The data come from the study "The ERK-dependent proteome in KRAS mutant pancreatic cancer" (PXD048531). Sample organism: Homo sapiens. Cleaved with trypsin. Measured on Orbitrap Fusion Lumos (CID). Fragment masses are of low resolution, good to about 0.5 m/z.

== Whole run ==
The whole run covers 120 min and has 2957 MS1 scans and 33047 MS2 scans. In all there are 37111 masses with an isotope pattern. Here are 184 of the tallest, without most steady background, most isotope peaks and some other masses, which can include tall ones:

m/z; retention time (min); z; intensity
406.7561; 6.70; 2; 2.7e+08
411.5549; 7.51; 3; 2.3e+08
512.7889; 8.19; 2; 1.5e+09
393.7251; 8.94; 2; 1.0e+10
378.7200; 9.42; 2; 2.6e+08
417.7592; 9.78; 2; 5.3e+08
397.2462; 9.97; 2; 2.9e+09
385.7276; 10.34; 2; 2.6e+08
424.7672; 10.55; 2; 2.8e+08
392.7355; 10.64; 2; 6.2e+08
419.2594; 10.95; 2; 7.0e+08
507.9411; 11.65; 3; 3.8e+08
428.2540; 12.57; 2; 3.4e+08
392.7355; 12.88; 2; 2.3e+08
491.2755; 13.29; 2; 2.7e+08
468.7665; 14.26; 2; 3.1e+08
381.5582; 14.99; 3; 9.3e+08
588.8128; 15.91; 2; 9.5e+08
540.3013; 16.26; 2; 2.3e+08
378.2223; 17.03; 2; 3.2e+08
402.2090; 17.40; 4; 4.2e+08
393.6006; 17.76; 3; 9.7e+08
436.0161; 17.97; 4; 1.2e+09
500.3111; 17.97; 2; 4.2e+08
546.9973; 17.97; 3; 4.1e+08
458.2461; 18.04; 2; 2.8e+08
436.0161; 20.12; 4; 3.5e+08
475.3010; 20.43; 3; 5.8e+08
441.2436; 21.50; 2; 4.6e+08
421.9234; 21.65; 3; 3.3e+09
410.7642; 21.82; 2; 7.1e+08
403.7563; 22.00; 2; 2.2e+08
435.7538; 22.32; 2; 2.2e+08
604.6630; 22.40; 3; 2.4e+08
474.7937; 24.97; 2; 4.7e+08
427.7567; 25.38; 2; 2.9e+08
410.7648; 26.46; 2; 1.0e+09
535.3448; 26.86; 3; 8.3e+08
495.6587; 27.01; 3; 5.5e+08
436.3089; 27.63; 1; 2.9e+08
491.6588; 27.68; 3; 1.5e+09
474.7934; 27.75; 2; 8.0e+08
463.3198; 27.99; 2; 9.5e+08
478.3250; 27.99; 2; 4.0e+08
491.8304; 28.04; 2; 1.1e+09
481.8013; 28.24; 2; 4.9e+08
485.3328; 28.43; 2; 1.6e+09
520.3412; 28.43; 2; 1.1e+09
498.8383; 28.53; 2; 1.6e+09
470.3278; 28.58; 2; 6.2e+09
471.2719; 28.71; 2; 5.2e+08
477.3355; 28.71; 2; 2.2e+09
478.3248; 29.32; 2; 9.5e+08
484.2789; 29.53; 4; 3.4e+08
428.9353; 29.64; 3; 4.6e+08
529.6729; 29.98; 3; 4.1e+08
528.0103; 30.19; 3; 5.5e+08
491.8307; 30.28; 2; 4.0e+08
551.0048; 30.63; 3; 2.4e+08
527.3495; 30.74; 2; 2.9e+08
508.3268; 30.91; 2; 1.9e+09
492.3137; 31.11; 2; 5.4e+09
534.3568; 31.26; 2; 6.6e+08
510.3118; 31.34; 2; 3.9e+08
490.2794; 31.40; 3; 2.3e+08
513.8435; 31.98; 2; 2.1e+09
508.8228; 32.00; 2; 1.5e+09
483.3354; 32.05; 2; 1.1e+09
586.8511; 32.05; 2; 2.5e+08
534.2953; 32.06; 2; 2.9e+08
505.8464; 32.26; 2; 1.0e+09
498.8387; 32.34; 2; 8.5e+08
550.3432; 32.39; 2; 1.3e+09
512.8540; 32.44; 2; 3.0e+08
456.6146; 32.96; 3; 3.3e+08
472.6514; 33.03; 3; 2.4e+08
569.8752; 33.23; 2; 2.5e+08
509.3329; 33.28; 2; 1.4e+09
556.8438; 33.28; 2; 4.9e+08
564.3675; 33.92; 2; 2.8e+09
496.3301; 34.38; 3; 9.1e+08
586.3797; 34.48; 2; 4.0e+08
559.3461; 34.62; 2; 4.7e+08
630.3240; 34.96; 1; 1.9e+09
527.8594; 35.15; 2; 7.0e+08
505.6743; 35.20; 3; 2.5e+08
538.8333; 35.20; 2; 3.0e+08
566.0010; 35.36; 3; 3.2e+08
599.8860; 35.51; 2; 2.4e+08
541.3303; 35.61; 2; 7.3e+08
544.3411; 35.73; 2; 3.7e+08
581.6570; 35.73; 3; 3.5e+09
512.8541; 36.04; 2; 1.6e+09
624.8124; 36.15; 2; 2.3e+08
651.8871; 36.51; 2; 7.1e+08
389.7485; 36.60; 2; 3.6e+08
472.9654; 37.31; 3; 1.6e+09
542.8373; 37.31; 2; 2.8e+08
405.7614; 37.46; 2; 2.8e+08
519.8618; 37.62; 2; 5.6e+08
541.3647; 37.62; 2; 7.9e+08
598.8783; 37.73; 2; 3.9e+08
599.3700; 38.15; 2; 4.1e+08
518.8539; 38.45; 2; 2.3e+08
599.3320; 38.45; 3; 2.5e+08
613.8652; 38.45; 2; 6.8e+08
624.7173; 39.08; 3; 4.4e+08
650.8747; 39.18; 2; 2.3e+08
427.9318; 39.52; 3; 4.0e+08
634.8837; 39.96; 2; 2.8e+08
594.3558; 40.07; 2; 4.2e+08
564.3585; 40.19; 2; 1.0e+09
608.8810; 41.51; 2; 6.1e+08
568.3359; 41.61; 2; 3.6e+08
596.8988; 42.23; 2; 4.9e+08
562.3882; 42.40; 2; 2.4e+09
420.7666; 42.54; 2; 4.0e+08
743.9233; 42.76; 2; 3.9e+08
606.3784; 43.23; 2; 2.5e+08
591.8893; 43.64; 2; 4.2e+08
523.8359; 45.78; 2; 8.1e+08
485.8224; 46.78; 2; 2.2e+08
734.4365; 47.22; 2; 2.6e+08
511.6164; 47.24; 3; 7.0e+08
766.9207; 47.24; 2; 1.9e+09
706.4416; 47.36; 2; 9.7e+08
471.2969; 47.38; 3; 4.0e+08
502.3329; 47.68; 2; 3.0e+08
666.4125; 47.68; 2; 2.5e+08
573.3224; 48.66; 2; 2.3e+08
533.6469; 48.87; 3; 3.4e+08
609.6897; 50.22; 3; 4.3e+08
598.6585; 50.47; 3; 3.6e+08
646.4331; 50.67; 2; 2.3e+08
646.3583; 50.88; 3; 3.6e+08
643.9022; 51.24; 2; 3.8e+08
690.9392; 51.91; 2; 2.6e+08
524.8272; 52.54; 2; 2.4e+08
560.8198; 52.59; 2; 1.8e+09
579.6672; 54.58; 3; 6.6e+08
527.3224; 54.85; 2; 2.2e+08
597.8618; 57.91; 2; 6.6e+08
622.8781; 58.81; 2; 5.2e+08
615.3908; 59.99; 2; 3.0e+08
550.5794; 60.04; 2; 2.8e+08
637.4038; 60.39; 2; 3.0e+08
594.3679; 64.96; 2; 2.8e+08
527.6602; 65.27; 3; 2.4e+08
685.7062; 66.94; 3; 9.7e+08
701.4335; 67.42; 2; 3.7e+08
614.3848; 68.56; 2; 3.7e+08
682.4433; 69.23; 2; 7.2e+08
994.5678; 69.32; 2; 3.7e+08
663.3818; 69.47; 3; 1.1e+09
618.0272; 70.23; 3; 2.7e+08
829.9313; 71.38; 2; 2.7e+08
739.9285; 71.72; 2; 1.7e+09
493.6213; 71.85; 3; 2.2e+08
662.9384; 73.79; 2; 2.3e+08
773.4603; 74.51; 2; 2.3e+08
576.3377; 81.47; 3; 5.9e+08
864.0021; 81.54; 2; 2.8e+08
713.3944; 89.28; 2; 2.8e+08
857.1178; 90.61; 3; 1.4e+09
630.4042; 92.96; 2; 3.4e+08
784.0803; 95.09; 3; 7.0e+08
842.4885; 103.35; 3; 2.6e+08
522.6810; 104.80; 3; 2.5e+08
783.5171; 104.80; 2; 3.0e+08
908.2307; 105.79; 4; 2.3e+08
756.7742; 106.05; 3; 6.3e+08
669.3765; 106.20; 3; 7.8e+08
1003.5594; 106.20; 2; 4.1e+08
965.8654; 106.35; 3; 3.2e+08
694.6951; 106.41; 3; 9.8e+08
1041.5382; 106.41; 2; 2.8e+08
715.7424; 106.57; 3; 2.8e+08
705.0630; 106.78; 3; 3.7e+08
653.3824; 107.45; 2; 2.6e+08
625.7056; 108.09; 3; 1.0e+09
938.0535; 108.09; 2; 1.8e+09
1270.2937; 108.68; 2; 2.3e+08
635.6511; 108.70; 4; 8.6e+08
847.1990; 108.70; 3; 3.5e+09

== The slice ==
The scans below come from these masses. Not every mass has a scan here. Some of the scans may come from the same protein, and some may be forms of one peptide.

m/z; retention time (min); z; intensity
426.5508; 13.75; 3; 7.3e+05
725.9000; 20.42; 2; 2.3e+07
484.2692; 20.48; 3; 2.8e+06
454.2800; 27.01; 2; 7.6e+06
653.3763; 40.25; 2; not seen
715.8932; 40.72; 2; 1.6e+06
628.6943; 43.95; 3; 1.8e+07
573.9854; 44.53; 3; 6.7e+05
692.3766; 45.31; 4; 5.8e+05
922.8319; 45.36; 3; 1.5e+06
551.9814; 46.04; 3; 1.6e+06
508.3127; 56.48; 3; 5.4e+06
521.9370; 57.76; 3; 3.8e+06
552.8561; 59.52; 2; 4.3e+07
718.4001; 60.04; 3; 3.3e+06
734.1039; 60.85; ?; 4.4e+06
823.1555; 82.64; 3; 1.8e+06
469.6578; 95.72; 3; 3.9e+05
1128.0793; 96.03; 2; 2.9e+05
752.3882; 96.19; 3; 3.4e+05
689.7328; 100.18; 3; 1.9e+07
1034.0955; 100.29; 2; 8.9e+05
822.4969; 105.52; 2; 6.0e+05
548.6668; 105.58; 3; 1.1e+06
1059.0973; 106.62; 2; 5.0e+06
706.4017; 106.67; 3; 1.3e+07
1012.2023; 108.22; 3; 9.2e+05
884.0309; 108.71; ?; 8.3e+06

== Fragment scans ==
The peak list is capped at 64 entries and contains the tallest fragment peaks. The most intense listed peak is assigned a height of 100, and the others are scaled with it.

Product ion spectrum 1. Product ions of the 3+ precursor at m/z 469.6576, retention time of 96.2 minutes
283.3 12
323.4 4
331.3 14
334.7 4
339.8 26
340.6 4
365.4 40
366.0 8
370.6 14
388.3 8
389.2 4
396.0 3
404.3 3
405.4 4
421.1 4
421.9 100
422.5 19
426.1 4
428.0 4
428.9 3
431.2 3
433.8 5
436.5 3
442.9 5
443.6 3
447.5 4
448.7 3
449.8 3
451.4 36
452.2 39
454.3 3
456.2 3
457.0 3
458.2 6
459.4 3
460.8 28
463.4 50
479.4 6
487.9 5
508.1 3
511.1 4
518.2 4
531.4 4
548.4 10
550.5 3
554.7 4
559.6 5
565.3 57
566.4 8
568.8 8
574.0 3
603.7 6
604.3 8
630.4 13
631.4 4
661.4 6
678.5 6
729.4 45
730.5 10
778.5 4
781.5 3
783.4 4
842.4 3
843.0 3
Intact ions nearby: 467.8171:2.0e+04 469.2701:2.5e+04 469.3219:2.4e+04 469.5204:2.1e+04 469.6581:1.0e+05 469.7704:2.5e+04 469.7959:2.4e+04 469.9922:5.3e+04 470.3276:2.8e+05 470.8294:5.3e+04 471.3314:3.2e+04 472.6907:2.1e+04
Identified fragments:
- 451.4: y1+
- 565.3: y2+
- 283.3: y2++
- 678.5: y3+
- 339.8: y3++
- 630.4: b3+
- 729.4: b4+
- 365.4: b4++
- 421.9: b5++
- 548.4: y2-NH3+
- 661.4: y3-NH3+
- 566.4: y2+ 13C
- 631.4: b3+ 13C
- 730.5: b4+ 13C
Putative peptide: [TMTpro]-LVLVLNK[TMTpro], 90%
Protein: Guanine nucleotide-binding protein-like 1 (GNL1, P36915) (or a close relative)

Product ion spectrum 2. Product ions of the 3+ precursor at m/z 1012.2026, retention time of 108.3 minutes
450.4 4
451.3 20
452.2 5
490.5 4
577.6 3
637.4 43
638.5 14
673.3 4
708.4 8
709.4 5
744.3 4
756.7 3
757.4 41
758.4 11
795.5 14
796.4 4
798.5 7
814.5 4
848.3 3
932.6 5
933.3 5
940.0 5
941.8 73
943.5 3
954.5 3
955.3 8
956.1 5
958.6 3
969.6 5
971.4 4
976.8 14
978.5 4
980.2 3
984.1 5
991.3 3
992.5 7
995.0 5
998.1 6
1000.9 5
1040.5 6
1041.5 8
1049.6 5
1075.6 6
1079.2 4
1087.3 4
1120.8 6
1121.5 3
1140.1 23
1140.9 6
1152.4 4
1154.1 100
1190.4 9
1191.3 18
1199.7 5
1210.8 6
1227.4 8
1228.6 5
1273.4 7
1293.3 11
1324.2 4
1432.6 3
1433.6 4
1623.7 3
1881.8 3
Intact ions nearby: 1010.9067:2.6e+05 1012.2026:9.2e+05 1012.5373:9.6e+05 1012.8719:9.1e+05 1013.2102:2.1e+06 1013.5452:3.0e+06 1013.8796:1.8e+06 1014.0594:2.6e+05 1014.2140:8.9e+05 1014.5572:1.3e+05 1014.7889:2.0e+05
Identified fragments:
- 451.3: y1+
- 637.4: y2+
- 708.4: y3+
- 795.5: y4+
- 1210.8: y8+
- 941.8: y14++
- 998.1: y15++
- 757.4: b5+
- 969.6: b7+
- 984.1: b17++
- 1199.7: b21++
- 1121.5: y7-H2O+
- 932.6: y14-H2O++
- 1190.4: b21-H2O++
- 452.2: y1+ 13C
- 638.5: y2+ 13C
- 758.4: b5+ 13C
- 796.4: y4+ 13C
Putative peptide: [TMTpro]-NAPGIPDALPQSPFDAALC[Carbamidomethyl]SAWK[TMTpro], 99%
Protein: GDP-D-glucose phosphorylase 1 (GDPGP1, Q6ZNW5)

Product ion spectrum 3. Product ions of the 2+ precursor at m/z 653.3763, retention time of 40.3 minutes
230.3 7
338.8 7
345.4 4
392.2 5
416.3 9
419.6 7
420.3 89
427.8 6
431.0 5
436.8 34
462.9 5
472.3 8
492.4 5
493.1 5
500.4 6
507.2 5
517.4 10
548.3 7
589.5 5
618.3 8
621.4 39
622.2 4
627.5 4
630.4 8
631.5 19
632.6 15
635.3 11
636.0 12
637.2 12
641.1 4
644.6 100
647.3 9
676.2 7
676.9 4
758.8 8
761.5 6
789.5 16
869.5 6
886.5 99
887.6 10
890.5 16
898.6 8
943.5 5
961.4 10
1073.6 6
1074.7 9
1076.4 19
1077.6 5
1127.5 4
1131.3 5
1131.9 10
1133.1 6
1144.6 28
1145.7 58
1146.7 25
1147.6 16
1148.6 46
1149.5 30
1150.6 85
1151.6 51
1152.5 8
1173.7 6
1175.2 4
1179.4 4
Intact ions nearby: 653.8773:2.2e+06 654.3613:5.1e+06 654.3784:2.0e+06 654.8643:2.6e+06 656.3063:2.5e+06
Identified fragments:
- 345.4: y3+
- 416.3: y4+
- 517.4: y5+
- 630.4: y6+
- 886.5: y8+
- 420.3: b1+
- 548.3: b2+
- 676.2: b3+
- 789.5: b4+
- 890.5: b5+
- 961.4: b6+
- 1074.7: b7+
- 500.4: y5-NH3+
- 869.5: y8-NH3+
- 943.5: b6-H2O+
- 392.2: a1+
- 761.5: a4+
- 644.6: parent-H2O++
- 887.6: y8+ 13C
Putative peptide: [TMTpro]-DQQITALGR, 99%
Protein: PAS domain-containing serine/threonine-protein kinase (PASK, Q96RG2)

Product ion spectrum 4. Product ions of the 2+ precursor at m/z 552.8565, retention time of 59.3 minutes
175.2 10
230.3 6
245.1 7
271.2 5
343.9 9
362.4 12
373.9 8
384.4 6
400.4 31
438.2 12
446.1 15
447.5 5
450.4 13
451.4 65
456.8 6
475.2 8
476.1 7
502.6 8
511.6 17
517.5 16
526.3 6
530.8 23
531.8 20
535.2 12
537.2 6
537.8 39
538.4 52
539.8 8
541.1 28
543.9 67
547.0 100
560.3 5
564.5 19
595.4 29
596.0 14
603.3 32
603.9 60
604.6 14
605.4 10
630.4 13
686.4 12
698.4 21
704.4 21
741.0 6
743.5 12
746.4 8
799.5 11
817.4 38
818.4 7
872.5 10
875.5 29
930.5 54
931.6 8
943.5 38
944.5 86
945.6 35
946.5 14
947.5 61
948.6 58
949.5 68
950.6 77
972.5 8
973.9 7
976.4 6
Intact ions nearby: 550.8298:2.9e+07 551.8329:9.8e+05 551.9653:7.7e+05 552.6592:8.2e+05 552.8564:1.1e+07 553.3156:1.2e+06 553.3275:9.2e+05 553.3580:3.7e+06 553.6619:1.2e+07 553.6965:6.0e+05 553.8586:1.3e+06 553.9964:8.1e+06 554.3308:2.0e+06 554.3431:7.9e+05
Identified fragments:
- 175.2: y1+
- 630.4: y6+
- 743.5: y7+
- 362.4: b1+
- 475.2: b2+
- 603.3: b4+
- 704.4: b5+
- 817.4: b6+
- 930.5: b7+
- 271.2: y2-NH3+
- 686.4: b5-H2O+
- 799.5: b6-H2O+
- 543.9: parent-H2O++
- 818.4: b6+ 13C
- 931.6: b7+ 13C
Putative peptide: [TMTpro]-GLGATLLR, 95%
Protein: Mitochondrial glutamate carrier 1 (SLC25A22, Q9H936) (or a close relative)

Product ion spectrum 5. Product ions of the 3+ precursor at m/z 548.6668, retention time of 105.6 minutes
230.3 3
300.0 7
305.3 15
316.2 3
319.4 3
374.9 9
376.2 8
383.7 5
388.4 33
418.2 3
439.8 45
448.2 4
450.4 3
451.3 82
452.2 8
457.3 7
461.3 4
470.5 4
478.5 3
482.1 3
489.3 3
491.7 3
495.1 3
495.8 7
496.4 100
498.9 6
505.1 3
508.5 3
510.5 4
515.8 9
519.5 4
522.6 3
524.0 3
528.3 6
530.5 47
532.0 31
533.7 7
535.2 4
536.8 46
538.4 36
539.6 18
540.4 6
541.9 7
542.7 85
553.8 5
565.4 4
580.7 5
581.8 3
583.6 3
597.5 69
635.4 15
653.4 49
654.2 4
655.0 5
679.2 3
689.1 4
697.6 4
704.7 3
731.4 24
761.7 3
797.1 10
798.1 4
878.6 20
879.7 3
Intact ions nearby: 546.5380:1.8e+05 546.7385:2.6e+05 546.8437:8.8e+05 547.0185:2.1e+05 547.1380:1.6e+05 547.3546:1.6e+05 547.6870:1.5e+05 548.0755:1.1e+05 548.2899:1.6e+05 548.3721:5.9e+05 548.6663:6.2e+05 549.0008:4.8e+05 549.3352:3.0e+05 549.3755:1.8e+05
Identified fragments:
- 451.3: y1+
- 538.4: y2+
- 653.4: y3+
- 383.7: y4++
- 457.3: y5++
- 418.2: b1+
- 489.3: b2+
- 731.4: b4+
- 878.6: b5+
- 439.8: b5++
- 496.4: b6++
- 553.8: b7++
- 597.5: b8++
- 635.4: y3-H2O+
- 374.9: y4-H2O++
- 461.3: a2+
- 542.7: parent-H2O+++
- 452.2: y1+ 13C
- 654.2: y3+ 13C
- 879.7: b5+ 13C
Putative peptide: [TMTpro]-IALEFLDSK[TMTpro], 99%
Protein: FAST kinase domain-containing protein 1, mitochondrial (FASTKD1, Q53R41)

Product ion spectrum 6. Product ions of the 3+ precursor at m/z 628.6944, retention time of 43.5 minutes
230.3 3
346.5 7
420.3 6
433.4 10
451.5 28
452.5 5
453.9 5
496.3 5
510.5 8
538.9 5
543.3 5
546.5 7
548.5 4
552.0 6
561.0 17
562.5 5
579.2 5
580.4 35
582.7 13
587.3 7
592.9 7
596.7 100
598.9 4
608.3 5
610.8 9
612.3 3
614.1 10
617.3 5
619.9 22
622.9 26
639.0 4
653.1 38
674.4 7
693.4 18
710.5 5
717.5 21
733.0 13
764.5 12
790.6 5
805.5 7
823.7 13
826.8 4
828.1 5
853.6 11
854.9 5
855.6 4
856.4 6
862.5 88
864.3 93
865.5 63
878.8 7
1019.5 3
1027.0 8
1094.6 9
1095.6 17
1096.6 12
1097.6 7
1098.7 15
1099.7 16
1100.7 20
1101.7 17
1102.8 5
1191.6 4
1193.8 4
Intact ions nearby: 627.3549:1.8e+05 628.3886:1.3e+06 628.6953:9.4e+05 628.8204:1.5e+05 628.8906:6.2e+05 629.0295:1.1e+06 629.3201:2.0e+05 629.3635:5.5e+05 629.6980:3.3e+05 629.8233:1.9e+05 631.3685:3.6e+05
Identified fragments:
- 451.5: y1+
- 580.4: y2+
- 693.4: y3+
- 764.5: y4+
- 1193.8: y8+
- 733.0: y10++
- 420.3: b1+
- 453.9: b5++
- 1019.5: b6+
- 510.5: b6++
- 561.0: b7++
- 1191.6: b8+
- 596.7: b8++
- 653.1: b9++
- 717.5: b10++
- 674.4: b3-NH3+
- 548.5: a2+
- 433.4: y5++ or y1-H2O+
- 622.9: parent-H2O+++
- 452.5: y1+ 13C
Putative peptide: [TMTpro]-DRDSQITAIEK[TMTpro], 99%
Protein: RNA polymerase II-associated factor 1 homolog (PAF1, Q8N7H5)

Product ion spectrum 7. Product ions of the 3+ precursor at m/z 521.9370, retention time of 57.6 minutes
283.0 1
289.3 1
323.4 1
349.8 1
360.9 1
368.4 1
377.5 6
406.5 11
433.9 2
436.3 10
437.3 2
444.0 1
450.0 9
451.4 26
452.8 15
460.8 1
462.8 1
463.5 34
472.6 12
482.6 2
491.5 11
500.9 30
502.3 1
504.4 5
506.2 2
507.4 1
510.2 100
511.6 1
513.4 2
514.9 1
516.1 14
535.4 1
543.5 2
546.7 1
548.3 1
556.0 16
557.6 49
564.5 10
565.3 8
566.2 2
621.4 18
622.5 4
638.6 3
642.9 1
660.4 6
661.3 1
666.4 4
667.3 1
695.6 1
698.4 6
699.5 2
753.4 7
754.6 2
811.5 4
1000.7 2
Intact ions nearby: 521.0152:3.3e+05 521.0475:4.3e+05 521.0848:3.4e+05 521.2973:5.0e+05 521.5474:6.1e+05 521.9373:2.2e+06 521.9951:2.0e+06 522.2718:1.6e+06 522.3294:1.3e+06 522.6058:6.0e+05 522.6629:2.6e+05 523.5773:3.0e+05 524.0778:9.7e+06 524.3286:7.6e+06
Identified fragments:
- 436.3: y3+
- 666.4: y5+
- 753.4: y6+
- 377.5: y6++
- 698.4: b3+
- 811.5: b4+
- 450.0: b5++
- 638.6: b8++
- 491.5: b6-H2O++
- 556.0: b7-H2O++
- 406.5: b4++ or b1+
- 516.1: parent-H2O+++
- 437.3: y3+ 13C
- 667.3: y5+ 13C
- 699.5: b3+ 13C
- 754.6: y6+ 13C
Putative peptide: [TMTpro]-TEYISTEFNR, 90%
Protein: RNA polymerase II-associated factor 1 homolog (PAF1, Q8N7H5)

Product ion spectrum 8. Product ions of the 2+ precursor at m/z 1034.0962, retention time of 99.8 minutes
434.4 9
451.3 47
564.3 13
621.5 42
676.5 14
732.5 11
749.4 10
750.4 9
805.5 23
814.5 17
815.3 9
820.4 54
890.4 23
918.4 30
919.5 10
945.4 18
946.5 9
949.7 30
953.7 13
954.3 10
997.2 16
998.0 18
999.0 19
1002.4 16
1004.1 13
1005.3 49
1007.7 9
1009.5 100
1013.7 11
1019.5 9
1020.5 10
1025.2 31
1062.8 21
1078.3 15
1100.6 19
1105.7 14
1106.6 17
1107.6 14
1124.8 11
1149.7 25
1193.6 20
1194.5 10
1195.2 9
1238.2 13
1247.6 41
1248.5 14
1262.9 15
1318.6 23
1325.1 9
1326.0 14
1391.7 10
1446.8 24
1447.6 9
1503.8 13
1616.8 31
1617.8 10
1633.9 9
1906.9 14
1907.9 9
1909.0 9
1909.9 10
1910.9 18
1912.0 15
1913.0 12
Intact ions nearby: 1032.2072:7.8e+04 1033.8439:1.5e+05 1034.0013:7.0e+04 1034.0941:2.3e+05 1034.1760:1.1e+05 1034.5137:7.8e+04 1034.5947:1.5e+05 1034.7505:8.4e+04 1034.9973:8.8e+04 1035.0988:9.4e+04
Identified fragments:
- 451.3: y1+
- 564.3: y2+
- 621.5: y3+
- 749.4: y4+
- 820.4: y5+
- 949.7: y6+
- 1062.8: y7+
- 1149.7: y8+
- 1262.9: y9+
- 1391.7: y10+
- 1633.9: y12+
- 676.5: b3+
- 805.5: b4+
- 918.4: b5+
- 1005.3: b6+
- 1247.6: b8+
- 1318.6: b9+
- 1446.8: b10+
- 1503.8: b11+
- 1616.8: b12+
- 732.5: y4-NH3+
- 1100.6: b7-H2O+
- 890.4: a5+
- 434.4: b1+ or y1-NH3+
- 1025.2: parent-H2O++
- 919.5: b5+ 13C
- 1248.5: b8+ 13C
- 1447.6: b10+ 13C
- 1617.8: b12+ 13C
Putative peptide: [TMTpro]-ELEELSLEAQGIK[TMTpro], 99%
Protein: Eukaryotic translation initiation factor 5B (EIF5B, O60841)

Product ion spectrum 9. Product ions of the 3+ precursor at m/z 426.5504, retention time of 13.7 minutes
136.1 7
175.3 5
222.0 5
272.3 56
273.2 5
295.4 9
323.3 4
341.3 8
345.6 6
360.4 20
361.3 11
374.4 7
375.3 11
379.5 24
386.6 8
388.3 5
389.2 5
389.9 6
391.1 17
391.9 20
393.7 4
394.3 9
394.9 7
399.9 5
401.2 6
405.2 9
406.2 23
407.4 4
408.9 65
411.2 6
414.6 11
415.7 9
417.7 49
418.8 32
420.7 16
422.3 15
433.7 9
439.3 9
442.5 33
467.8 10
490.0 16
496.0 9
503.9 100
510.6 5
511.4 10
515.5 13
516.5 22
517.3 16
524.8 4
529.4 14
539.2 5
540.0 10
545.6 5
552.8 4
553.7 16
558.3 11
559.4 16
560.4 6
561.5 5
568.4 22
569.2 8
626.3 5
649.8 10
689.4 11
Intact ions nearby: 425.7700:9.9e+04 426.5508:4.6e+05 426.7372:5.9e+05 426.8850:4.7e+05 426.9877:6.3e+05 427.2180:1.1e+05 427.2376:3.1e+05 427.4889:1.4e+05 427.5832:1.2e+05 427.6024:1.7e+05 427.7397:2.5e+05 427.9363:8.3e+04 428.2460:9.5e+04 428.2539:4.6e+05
Identified fragments:
- 175.3: y1+
- 272.3: y2+
- 401.2: y3+
- 529.4: y4+
- 689.4: y5+
- 442.5: b1+
- 295.4: b2++
- 375.3: b3++
- 439.3: b4++
- 503.9: b5++
- 420.7: parent-H2O+++
Putative peptide: [TMTpro]-HFC[Carbamidomethyl]QEPR, 95%
Protein: GPI alpha-1,2-mannosyltransferase 3 (PIGB, Q92521)

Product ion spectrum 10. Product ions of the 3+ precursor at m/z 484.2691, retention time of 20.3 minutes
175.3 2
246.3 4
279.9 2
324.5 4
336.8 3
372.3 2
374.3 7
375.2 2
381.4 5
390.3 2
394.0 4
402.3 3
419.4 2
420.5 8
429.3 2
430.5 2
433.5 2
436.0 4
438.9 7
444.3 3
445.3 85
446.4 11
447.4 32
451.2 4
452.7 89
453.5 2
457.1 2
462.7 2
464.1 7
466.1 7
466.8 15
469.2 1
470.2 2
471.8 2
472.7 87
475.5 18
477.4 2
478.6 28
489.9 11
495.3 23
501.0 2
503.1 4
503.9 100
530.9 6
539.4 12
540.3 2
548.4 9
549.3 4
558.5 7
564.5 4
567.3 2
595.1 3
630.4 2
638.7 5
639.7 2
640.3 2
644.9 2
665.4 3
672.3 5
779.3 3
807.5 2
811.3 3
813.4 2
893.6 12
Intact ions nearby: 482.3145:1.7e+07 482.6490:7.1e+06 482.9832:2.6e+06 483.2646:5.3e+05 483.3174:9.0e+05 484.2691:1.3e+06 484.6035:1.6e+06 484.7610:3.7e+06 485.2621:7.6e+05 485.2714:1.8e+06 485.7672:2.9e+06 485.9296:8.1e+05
Identified fragments:
- 246.3: y2+
- 374.3: y3+
- 445.3: y4+
- 558.5: y5+
- 336.8: y6++
- 394.0: y7++
- 477.4: b2+
- 564.5: b3+
- 665.4: b4+
- 893.6: b6+
- 447.4: b6++
- 503.9: b7++
- 539.4: b8++
- 478.6: parent-H2O+++
- 375.2: y3+ 13C
- 446.4: y4+ 13C
Putative peptide: [TMTpro]-TASTNNIAQAR, 99%
Protein: Guanine nucleotide-binding protein G(I)/G(S)/G(O) subunit gamma-12 (GNG12, Q9UBI6)

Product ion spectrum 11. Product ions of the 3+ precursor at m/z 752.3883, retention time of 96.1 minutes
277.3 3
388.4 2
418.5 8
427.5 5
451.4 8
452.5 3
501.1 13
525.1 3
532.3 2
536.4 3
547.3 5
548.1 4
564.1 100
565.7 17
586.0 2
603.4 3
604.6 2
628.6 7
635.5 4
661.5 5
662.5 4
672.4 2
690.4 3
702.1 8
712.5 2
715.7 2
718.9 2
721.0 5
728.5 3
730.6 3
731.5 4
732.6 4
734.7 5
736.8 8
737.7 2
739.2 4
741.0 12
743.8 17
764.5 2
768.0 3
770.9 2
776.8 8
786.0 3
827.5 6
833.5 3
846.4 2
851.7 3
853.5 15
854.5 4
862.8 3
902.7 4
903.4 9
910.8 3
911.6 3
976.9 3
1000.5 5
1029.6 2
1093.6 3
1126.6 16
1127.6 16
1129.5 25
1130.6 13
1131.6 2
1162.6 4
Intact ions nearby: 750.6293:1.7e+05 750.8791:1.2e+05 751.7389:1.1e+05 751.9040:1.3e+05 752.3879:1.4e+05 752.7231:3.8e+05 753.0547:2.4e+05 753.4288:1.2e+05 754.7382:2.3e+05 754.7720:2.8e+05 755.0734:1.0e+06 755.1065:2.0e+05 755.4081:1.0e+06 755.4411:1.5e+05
Identified fragments:
- 833.5: y7+
- 1029.6: y9+
- 1126.6: y10+
- 564.1: y10++
- 702.1: y12++
- 603.4: b3+
- 690.4: b4+
- 853.5: b5+
- 1000.5: b6+
- 501.1: b6++
- 1129.5: b7+
- 776.8: b11++
- 672.4: b4-H2O+
- 854.5: b5+ 13C
- 1130.6: b7+ 13C
Putative peptide: [TMTpro]-ALNSYFEPPVEESALER, 90%
Protein: Tyrosyl-DNA phosphodiesterase 2 (TDP2, O95551)

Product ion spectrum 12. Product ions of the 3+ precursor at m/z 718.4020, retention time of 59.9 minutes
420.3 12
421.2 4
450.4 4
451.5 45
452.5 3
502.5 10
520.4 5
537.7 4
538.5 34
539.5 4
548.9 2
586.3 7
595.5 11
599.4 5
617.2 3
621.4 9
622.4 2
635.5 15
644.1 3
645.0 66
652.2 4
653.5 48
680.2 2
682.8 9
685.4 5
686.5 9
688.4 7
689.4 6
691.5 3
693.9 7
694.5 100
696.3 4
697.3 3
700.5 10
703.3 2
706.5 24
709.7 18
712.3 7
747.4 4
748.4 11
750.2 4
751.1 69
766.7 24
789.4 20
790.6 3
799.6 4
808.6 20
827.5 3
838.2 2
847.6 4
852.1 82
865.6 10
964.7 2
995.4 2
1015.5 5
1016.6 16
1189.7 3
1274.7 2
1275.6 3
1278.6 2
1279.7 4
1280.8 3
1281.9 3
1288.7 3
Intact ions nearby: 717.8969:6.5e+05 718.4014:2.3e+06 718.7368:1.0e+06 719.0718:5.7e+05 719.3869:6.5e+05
Identified fragments:
- 451.5: y1+
- 538.5: y2+
- 653.5: y3+
- 766.7: y4+
- 865.6: y5+
- 964.7: y6+
- 682.8: y10++
- 621.4: b3+
- 789.4: b5+
- 1189.7: b9+
- 595.5: b9++
- 1288.7: b10+
- 645.0: b10++
- 694.5: b11++
- 751.1: b12++
- 852.1: b14++
- 635.5: y3-H2O+
- 748.4: y4-H2O+
- 847.6: y5-H2O+
- 709.7: y11-H2O++
- 502.5: b2-H2O+
- 700.5: b4-H2O+
- 808.6: b13++ or y13-H2O++
- 452.5: y1+ 13C
- 539.5: y2+ 13C
- 622.4: b3+ 13C
- 790.6: b5+ 13C
Putative peptide: [TMTpro]-SQTPAPSSEVVLDSK[TMTpro], 99%
Protein: Golgi membrane protein 1 (GOLM1, Q8NBJ4)

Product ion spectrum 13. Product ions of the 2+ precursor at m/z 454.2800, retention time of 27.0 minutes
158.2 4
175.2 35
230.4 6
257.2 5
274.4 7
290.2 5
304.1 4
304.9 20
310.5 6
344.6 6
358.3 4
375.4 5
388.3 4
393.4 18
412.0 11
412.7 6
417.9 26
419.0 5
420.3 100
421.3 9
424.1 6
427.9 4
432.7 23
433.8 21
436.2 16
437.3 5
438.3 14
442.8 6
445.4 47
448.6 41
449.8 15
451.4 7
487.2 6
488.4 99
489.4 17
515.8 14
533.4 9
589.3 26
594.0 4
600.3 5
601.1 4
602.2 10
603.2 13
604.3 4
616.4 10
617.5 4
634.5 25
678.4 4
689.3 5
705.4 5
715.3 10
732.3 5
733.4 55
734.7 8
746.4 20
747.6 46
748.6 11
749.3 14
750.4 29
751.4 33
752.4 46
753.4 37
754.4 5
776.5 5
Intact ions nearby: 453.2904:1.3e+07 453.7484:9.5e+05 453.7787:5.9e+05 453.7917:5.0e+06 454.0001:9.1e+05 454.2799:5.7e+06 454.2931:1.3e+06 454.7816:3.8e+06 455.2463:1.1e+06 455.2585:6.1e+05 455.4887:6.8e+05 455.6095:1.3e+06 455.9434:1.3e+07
Identified fragments: none
Putative peptide: unknown

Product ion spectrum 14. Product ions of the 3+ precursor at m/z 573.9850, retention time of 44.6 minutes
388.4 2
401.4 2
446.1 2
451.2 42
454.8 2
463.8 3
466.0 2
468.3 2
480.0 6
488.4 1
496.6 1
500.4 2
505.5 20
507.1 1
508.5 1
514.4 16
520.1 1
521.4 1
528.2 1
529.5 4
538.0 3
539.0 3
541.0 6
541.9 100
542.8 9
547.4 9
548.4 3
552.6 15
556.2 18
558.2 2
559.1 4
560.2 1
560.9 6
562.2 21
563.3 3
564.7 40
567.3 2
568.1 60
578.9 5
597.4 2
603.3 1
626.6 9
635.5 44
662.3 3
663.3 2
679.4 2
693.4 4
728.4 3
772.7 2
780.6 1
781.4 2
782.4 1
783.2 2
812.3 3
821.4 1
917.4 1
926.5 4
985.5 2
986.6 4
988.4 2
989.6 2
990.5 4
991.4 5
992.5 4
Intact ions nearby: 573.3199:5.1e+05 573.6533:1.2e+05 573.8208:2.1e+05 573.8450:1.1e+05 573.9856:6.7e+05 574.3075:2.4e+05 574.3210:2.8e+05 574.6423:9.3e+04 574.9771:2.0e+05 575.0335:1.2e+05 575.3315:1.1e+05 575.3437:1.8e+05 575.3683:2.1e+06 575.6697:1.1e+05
Identified fragments:
- 451.2: y1+
- 564.7: y2+
- 693.4: y3+
- 562.2: y7++
- 468.3: b1+
- 597.4: b2+
- 812.3: b4+
- 926.5: b5+
- 463.8: b5++
- 514.4: b6++
- 578.9: b7++
- 635.5: b8++
- 547.4: y2-NH3+
- 505.5: b6-H2O++
- 626.6: b8-H2O++ or y8++
- 568.1: parent-H2O+++
- 548.4: y2-NH3+ 13C
Putative peptide: [TMTpro]-YESQNTELK[TMTpro], 99%
Protein: Zinc finger protein 768 (ZNF768, Q9H5H4)

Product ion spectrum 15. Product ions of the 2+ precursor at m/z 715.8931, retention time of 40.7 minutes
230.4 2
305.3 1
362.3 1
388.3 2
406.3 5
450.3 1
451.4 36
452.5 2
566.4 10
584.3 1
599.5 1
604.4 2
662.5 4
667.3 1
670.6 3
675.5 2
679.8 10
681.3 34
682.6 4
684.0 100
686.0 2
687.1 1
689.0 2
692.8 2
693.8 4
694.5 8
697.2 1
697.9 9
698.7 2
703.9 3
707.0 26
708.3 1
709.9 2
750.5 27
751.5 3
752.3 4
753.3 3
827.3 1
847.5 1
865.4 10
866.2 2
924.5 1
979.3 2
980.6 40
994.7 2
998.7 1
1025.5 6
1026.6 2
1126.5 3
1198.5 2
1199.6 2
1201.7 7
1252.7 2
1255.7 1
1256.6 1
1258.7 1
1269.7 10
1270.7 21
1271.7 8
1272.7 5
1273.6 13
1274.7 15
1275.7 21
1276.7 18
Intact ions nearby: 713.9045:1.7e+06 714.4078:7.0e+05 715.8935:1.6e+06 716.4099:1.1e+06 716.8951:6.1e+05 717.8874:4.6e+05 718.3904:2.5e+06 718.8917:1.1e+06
Identified fragments:
- 451.4: y1+
- 750.5: y4+
- 1025.5: y6+
- 406.3: b1+
- 681.3: b3+
- 752.3: b4+
- 980.6: b6+
- 662.5: y3-NH3+
- 566.4: y2+ or b2+
- 865.4: y5+ or b5+
- 707.0: parent-H2O++
- 452.5: y1+ 13C
- 751.5: y4+ 13C
- 753.3: b4+ 13C
- 1026.6: y6+ 13C
Putative peptide: [TMTpro]-TC[Carbamidomethyl]DALDK[TMTpro], 99%
Protein: Polypeptide N-acetylgalactosaminyltransferase 4 (GALNT4, Q8N4A0)

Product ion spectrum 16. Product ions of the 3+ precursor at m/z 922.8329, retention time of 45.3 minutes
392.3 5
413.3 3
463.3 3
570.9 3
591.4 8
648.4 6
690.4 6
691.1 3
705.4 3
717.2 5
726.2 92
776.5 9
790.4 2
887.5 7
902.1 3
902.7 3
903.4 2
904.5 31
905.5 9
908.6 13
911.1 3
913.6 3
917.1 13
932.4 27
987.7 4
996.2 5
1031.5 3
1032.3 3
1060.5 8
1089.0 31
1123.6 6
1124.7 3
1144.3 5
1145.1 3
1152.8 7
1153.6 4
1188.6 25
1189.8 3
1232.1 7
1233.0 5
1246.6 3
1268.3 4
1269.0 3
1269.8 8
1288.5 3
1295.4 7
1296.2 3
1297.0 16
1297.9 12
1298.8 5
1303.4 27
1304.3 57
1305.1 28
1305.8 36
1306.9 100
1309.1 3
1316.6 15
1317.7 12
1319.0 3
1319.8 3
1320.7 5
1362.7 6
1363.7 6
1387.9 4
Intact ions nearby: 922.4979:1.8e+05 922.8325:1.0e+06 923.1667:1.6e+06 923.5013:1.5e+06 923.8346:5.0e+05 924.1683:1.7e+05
Identified fragments:
- 570.9: y10++
- 690.4: y13++
- 932.4: y18++
- 996.2: y19++
- 1089.0: y22++
- 1152.8: y23++
- 1188.6: y24++
- 392.3: b1+
- 463.3: b2+
- 591.4: b3+
- 648.4: b4+
- 705.4: b5+
- 776.5: b6+
- 904.5: b7+
- 1316.6: b11+
- 1387.9: b12+
- 1297.0: b24++
- 726.2: y14++ or y22+++
- 1060.5: y21++ or a9+
- 917.1: parent-H2O+++
- 905.5: b7+ 13C
- 1317.7: b11+ 13C
Putative peptide: [TMTpro]-SAQGGAQPSVEAPAAPRPTATQLTR, 99%
Protein: Mitochondrial glutamate carrier 1 (SLC25A22, Q9H936)

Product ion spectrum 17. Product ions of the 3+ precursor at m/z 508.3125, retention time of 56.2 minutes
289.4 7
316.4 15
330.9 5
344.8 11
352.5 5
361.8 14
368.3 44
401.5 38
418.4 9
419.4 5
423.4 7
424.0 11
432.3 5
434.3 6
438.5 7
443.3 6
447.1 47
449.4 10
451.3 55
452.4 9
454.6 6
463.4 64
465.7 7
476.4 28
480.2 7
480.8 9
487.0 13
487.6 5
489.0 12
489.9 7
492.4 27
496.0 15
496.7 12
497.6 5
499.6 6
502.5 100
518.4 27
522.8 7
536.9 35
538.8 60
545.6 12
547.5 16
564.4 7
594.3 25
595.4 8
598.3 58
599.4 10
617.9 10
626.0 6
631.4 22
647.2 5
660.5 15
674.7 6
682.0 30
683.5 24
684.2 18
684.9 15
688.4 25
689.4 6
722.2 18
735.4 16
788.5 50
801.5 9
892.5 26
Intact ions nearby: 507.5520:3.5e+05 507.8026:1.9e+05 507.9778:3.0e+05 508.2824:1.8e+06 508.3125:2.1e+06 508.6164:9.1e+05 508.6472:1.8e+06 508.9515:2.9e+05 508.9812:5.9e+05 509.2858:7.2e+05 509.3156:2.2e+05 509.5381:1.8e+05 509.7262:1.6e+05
Identified fragments:
- 451.3: y1+
- 598.3: y2+
- 735.4: y3+
- 368.3: y3++
- 432.3: y4++
- 489.0: y5++
- 545.6: y6++
- 547.5: b2+
- 660.5: b3+
- 788.5: b4+
- 463.4: b5++
- 536.9: b6++
- 502.5: parent-H2O+++
- 452.4: y1+ 13C
- 599.4: y2+ 13C
Putative peptide: [TMTpro]-EIIQHFK[TMTpro], 99%
Protein: tRNA (cytidine(32)/guanosine(34)-2'-O)-methyltransferase (FTSJ1, Q9UET6)

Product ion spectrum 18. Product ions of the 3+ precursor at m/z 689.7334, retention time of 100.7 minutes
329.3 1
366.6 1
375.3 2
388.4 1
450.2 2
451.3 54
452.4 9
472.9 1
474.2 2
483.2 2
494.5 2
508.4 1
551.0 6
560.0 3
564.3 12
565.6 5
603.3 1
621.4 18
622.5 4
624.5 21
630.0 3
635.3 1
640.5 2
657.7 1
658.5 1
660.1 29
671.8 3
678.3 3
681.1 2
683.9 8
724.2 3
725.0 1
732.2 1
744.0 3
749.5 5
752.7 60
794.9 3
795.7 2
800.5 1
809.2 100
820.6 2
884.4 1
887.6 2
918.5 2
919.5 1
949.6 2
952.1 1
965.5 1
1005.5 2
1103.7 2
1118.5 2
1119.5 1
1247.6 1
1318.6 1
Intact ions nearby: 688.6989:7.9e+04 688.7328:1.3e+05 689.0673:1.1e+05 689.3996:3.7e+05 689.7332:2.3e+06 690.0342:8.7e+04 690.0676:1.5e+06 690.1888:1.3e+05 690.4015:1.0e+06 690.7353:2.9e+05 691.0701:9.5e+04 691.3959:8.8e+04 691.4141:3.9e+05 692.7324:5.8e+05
Same neutral mass as scan 8, in a different charge state. The peaks in common include that scan's b5+, b6+, b8+, y1+, y2+, y3+, y4+ and y6+.
Identified fragments:
- 451.3: y1+
- 564.3: y2+
- 621.4: y3+
- 749.5: y4+
- 949.6: y6+
- 918.5: b5+
- 1005.5: b6+
- 1118.5: b7+
- 560.0: b7++
- 1247.6: b8+
- 624.5: b8++
- 660.1: b9++
- 724.2: b10++
- 752.7: b11++
- 809.2: b12++
- 551.0: b7-H2O++
- 683.9: parent-H2O+++
- 452.4: y1+ 13C
- 622.5: y3+ 13C
- 919.5: b5+ 13C
- 1119.5: b7+ 13C
Putative peptide: [TMTpro]-ELEELSLEAQGIK[TMTpro], 99%
Protein: Eukaryotic translation initiation factor 5B (EIF5B, O60841)

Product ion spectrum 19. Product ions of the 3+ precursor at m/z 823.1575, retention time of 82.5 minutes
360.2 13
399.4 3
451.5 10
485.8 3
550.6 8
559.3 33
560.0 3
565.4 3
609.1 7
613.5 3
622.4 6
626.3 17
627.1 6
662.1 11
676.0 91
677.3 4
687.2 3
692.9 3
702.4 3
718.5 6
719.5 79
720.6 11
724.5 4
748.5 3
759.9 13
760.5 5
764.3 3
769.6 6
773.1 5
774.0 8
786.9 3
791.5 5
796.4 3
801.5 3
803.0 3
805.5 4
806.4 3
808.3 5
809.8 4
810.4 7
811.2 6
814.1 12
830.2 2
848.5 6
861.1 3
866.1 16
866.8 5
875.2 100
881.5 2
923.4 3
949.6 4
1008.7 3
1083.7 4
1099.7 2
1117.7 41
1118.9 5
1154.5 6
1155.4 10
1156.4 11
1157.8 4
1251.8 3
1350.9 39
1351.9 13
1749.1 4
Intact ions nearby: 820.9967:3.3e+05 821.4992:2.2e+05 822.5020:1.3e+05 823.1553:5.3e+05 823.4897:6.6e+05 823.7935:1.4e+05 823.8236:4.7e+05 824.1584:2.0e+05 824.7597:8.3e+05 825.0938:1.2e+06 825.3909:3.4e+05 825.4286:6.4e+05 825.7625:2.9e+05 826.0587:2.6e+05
Identified fragments:
- 451.5: y1+
- 565.4: y2+
- 622.4: y3+
- 719.5: y4+
- 360.2: y4++
- 848.5: y5+
- 949.6: y6+
- 1117.7: y8+
- 559.3: y8++
- 609.1: y9++
- 692.9: y11++
- 814.1: y13++
- 1083.7: b7+
- 1251.8: b9+
- 626.3: b9++
- 1350.9: b10+
- 676.0: b10++
- 724.5: b11++
- 759.9: b12++
- 1749.1: b14+
- 875.2: b14++
- 702.4: y4-NH3+
- 1099.7: y8-H2O+
- 613.5: b3-H2O+
- 866.1: b14-H2O++
- 720.6: y4+ 13C
- 1351.9: b10+ 13C
Putative peptide: [TMTpro]-GLRPLELPAVPATEPGNK[TMTpro], 99%
Protein: Spindlin interactor and repressor of chromatin-binding protein (SPINDOC, Q9BUA3)

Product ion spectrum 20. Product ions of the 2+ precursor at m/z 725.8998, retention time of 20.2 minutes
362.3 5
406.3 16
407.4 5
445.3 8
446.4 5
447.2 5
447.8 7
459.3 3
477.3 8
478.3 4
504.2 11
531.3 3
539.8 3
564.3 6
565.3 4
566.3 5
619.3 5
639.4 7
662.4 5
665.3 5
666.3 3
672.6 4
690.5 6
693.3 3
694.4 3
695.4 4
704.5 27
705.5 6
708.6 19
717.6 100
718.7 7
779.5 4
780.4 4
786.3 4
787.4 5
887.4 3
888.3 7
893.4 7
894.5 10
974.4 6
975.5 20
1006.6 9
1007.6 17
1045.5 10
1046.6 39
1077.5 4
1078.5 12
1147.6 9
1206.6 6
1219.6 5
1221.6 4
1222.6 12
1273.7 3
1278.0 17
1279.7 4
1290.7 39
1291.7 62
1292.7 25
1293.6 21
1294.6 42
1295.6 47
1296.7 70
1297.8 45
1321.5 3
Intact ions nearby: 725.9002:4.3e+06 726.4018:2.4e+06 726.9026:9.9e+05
The same neutral mass as scan 10, in a different charge state and at about the same time. The peaks in common include scan 10's b2+, b3+, b6+ and y4+.
Identified fragments:
- 445.3: y4+
- 1045.5: y10+
- 406.3: b1+
- 477.3: b2+
- 564.3: b3+
- 779.5: b5+
- 893.4: b6+
- 1006.6: b7+
- 1077.5: b8+
- 459.3: b2-H2O+
- 407.4: b1+ 13C
Putative peptide: [TMTpro]-TASTNNIAQAR, 99%
Protein: Guanine nucleotide-binding protein G(I)/G(S)/G(O) subunit gamma-12 (GNG12, Q9UBI6)

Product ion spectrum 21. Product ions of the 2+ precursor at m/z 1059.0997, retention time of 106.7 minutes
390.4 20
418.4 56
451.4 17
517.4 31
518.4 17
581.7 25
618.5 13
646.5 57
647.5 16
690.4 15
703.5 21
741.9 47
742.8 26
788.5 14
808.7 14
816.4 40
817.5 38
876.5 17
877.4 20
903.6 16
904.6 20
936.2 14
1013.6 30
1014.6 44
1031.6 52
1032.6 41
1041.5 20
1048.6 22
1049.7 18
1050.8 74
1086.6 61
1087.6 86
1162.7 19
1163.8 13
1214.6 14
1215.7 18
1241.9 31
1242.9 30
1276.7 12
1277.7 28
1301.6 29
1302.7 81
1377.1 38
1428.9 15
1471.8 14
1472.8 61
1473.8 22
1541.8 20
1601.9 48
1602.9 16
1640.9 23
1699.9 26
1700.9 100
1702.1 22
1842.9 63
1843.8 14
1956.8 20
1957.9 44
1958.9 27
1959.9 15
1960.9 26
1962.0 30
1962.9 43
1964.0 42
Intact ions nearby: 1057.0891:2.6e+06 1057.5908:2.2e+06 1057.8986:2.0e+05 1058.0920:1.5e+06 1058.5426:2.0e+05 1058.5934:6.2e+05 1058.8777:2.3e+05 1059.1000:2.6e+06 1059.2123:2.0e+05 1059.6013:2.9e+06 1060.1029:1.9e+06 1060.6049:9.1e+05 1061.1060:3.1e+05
Identified fragments:
- 690.4: y6+
- 876.5: y7+
- 1086.6: y9+
- 1214.6: y10+
- 1301.6: y11+
- 1471.8: y13+
- 1699.9: y15+
- 418.4: b1+
- 517.4: b2+
- 646.5: b3+
- 703.5: b4+
- 816.4: b5+
- 903.6: b6+
- 1031.6: b7+
- 1241.9: b9+
- 1013.6: b7-H2O+
- 1014.6: b7-NH3+
- 390.4: a1+
- 618.5: a3+
- 788.5: a5+
- 647.5: b3+ 13C
- 1032.6: b7+ 13C
- 1242.9: b9+ 13C
Putative peptide: [TMTpro]-IVEGISQPIWLVSDTR, 99%
Protein: Phosphomevalonate kinase (PMVK, Q15126)

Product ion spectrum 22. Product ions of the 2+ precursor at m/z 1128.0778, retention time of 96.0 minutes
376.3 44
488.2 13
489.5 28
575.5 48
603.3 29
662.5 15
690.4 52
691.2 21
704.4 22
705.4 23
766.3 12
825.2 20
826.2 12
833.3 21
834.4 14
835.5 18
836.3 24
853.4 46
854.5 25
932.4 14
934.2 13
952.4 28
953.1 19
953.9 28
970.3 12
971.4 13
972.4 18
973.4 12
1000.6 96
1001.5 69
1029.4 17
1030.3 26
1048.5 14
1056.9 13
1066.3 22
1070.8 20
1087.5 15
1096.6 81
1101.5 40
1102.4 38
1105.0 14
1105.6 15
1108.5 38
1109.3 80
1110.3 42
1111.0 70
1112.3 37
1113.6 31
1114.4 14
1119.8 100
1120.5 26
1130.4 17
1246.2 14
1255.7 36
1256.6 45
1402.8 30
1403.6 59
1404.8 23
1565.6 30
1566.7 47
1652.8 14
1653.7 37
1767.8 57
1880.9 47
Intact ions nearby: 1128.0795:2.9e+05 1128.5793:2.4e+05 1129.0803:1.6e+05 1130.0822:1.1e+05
The same neutral mass as scan 11, in a different charge state and at about the same time. Shared peaks include scan 11's b3+, b4+, b5+, b6+, y7+ and y9+.
Identified fragments:
- 488.2: y4+
- 704.4: y6+
- 833.3: y7+
- 932.4: y8+
- 1029.4: y9+
- 1255.7: y11+
- 1402.8: y12+
- 1565.6: y13+
- 1652.8: y14+
- 376.3: b1+
- 489.5: b2+
- 603.3: b3+
- 690.4: b4+
- 853.4: b5+
- 1000.6: b6+
- 1767.8: b13+
- 835.5: b5-H2O+
- 662.5: a4+
- 972.4: a6+
- 575.5: y5+ or a3+
- 834.4: y7+ 13C
- 854.5: b5+ 13C
- 1001.5: b6+ 13C
Putative peptide: [TMTpro]-ALNSYFEPPVEESALER, 99%
Protein: Tyrosyl-DNA phosphodiesterase 2 (TDP2, O95551)

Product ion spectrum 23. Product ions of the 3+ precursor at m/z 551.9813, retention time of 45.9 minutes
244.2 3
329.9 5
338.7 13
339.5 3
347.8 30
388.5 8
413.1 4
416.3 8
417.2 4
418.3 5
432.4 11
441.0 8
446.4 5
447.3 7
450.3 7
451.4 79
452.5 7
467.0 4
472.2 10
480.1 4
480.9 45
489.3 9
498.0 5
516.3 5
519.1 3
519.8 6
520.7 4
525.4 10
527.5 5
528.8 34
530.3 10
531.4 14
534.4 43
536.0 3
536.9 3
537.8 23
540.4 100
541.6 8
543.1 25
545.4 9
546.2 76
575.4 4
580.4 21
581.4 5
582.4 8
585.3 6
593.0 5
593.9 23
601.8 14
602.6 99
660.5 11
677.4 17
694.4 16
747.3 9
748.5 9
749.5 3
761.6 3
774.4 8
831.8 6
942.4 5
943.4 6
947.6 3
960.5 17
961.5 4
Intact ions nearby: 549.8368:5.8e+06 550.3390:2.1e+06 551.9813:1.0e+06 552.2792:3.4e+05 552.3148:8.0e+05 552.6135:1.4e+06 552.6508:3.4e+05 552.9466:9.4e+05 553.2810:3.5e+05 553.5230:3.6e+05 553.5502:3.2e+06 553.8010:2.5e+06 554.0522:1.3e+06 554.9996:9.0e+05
Identified fragments:
- 451.4: y1+
- 580.4: y2+
- 694.4: y3+
- 347.8: y3++
- 418.3: b1+
- 531.4: b2+
- 660.5: b3+
- 774.4: b4+
- 416.3: b5++
- 960.5: b6+
- 480.9: b6++
- 537.8: b7++
- 602.6: b8++
- 677.4: y3-NH3+
- 528.8: b7-H2O++
- 546.2: parent-H2O+++
- 452.5: y1+ 13C
- 581.4: y2+ 13C
- 961.5: b6+ 13C
Putative peptide: [TMTpro]-IIENGENEK[TMTpro], 99%
Protein: Oligoribonuclease, mitochondrial (REXO2, Q9Y3B8)

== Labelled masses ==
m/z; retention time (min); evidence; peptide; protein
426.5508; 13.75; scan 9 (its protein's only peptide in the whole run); [TMTpro]-HFC[Carbamidomethyl]QEPR; PIGB (rests on one peptide)
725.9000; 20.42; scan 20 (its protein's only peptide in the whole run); [TMTpro]-TASTNNIAQAR; GNG12 (rests on one peptide)
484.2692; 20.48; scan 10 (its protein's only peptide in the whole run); [TMTpro]-TASTNNIAQAR; GNG12 (rests on one peptide)
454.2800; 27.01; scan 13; unassigned; -
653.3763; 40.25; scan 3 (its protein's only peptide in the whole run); [TMTpro]-DQQITALGR; PASK (rests on one peptide)
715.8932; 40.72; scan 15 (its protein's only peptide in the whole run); [TMTpro]-TC[Carbamidomethyl]DALDK[TMTpro]; GALNT4 (rests on one peptide)
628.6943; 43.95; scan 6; [TMTpro]-DRDSQITAIEK[TMTpro]; PAF1
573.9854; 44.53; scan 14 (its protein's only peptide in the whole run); [TMTpro]-YESQNTELK[TMTpro]; ZNF768 (rests on one peptide)
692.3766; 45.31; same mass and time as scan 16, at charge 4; [TMTpro]-SAQGGAQPSVEAPAAPRPTATQLTR; SLC25A22
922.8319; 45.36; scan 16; [TMTpro]-SAQGGAQPSVEAPAAPRPTATQLTR; SLC25A22
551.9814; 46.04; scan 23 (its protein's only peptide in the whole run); [TMTpro]-IIENGENEK[TMTpro]; REXO2 (rests on one peptide)
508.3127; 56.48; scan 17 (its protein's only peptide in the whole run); [TMTpro]-EIIQHFK[TMTpro]; FTSJ1 (rests on one peptide)
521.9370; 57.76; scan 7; [TMTpro]-TEYISTEFNR; PAF1
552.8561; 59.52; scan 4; [TMTpro]-GLGATLLR; SLC25A22 (or a close relative)
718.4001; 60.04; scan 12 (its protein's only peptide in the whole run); [TMTpro]-SQTPAPSSEVVLDSK[TMTpro]; GOLM1 (rests on one peptide)
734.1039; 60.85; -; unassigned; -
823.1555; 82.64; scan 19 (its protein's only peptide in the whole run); [TMTpro]-GLRPLELPAVPATEPGNK[TMTpro]; SPINDOC (rests on one peptide)
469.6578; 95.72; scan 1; [TMTpro]-LVLVLNK[TMTpro]; GNL1 (or a close relative)
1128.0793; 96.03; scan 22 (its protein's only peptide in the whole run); [TMTpro]-ALNSYFEPPVEESALER; TDP2 (rests on one peptide)
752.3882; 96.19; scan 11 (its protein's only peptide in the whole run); [TMTpro]-ALNSYFEPPVEESALER; TDP2 (rests on one peptide)
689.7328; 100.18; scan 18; [TMTpro]-ELEELSLEAQGIK[TMTpro]; EIF5B
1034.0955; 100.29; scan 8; [TMTpro]-ELEELSLEAQGIK[TMTpro]; EIF5B
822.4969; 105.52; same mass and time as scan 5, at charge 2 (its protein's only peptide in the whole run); [TMTpro]-IALEFLDSK[TMTpro]; FASTKD1 (rests on one peptide)
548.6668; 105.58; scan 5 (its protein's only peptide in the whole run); [TMTpro]-IALEFLDSK[TMTpro]; FASTKD1 (rests on one peptide)
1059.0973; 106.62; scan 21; [TMTpro]-IVEGISQPIWLVSDTR; PMVK
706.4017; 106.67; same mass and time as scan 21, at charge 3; [TMTpro]-IVEGISQPIWLVSDTR; PMVK
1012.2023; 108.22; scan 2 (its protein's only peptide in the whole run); [TMTpro]-NAPGIPDALPQSPFDAALC[Carbamidomethyl]SAWK[TMTpro]; GDPGP1 (rests on one peptide)
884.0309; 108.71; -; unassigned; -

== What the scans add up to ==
- Scans 4 and 16: 2 peptides of Mitochondrial glutamate carrier 1 (SLC25A22, Q9H936). These scans cover residues 151-175 and 189-196 of its 323 residues. 1 of the peptides could also come from a close relative.
- Scans 6 and 7: 2 peptides of RNA polymerase II-associated factor 1 homolog (PAF1, Q8N7H5). These scans cover residues 134-143 and 171-181 of its 531 residues.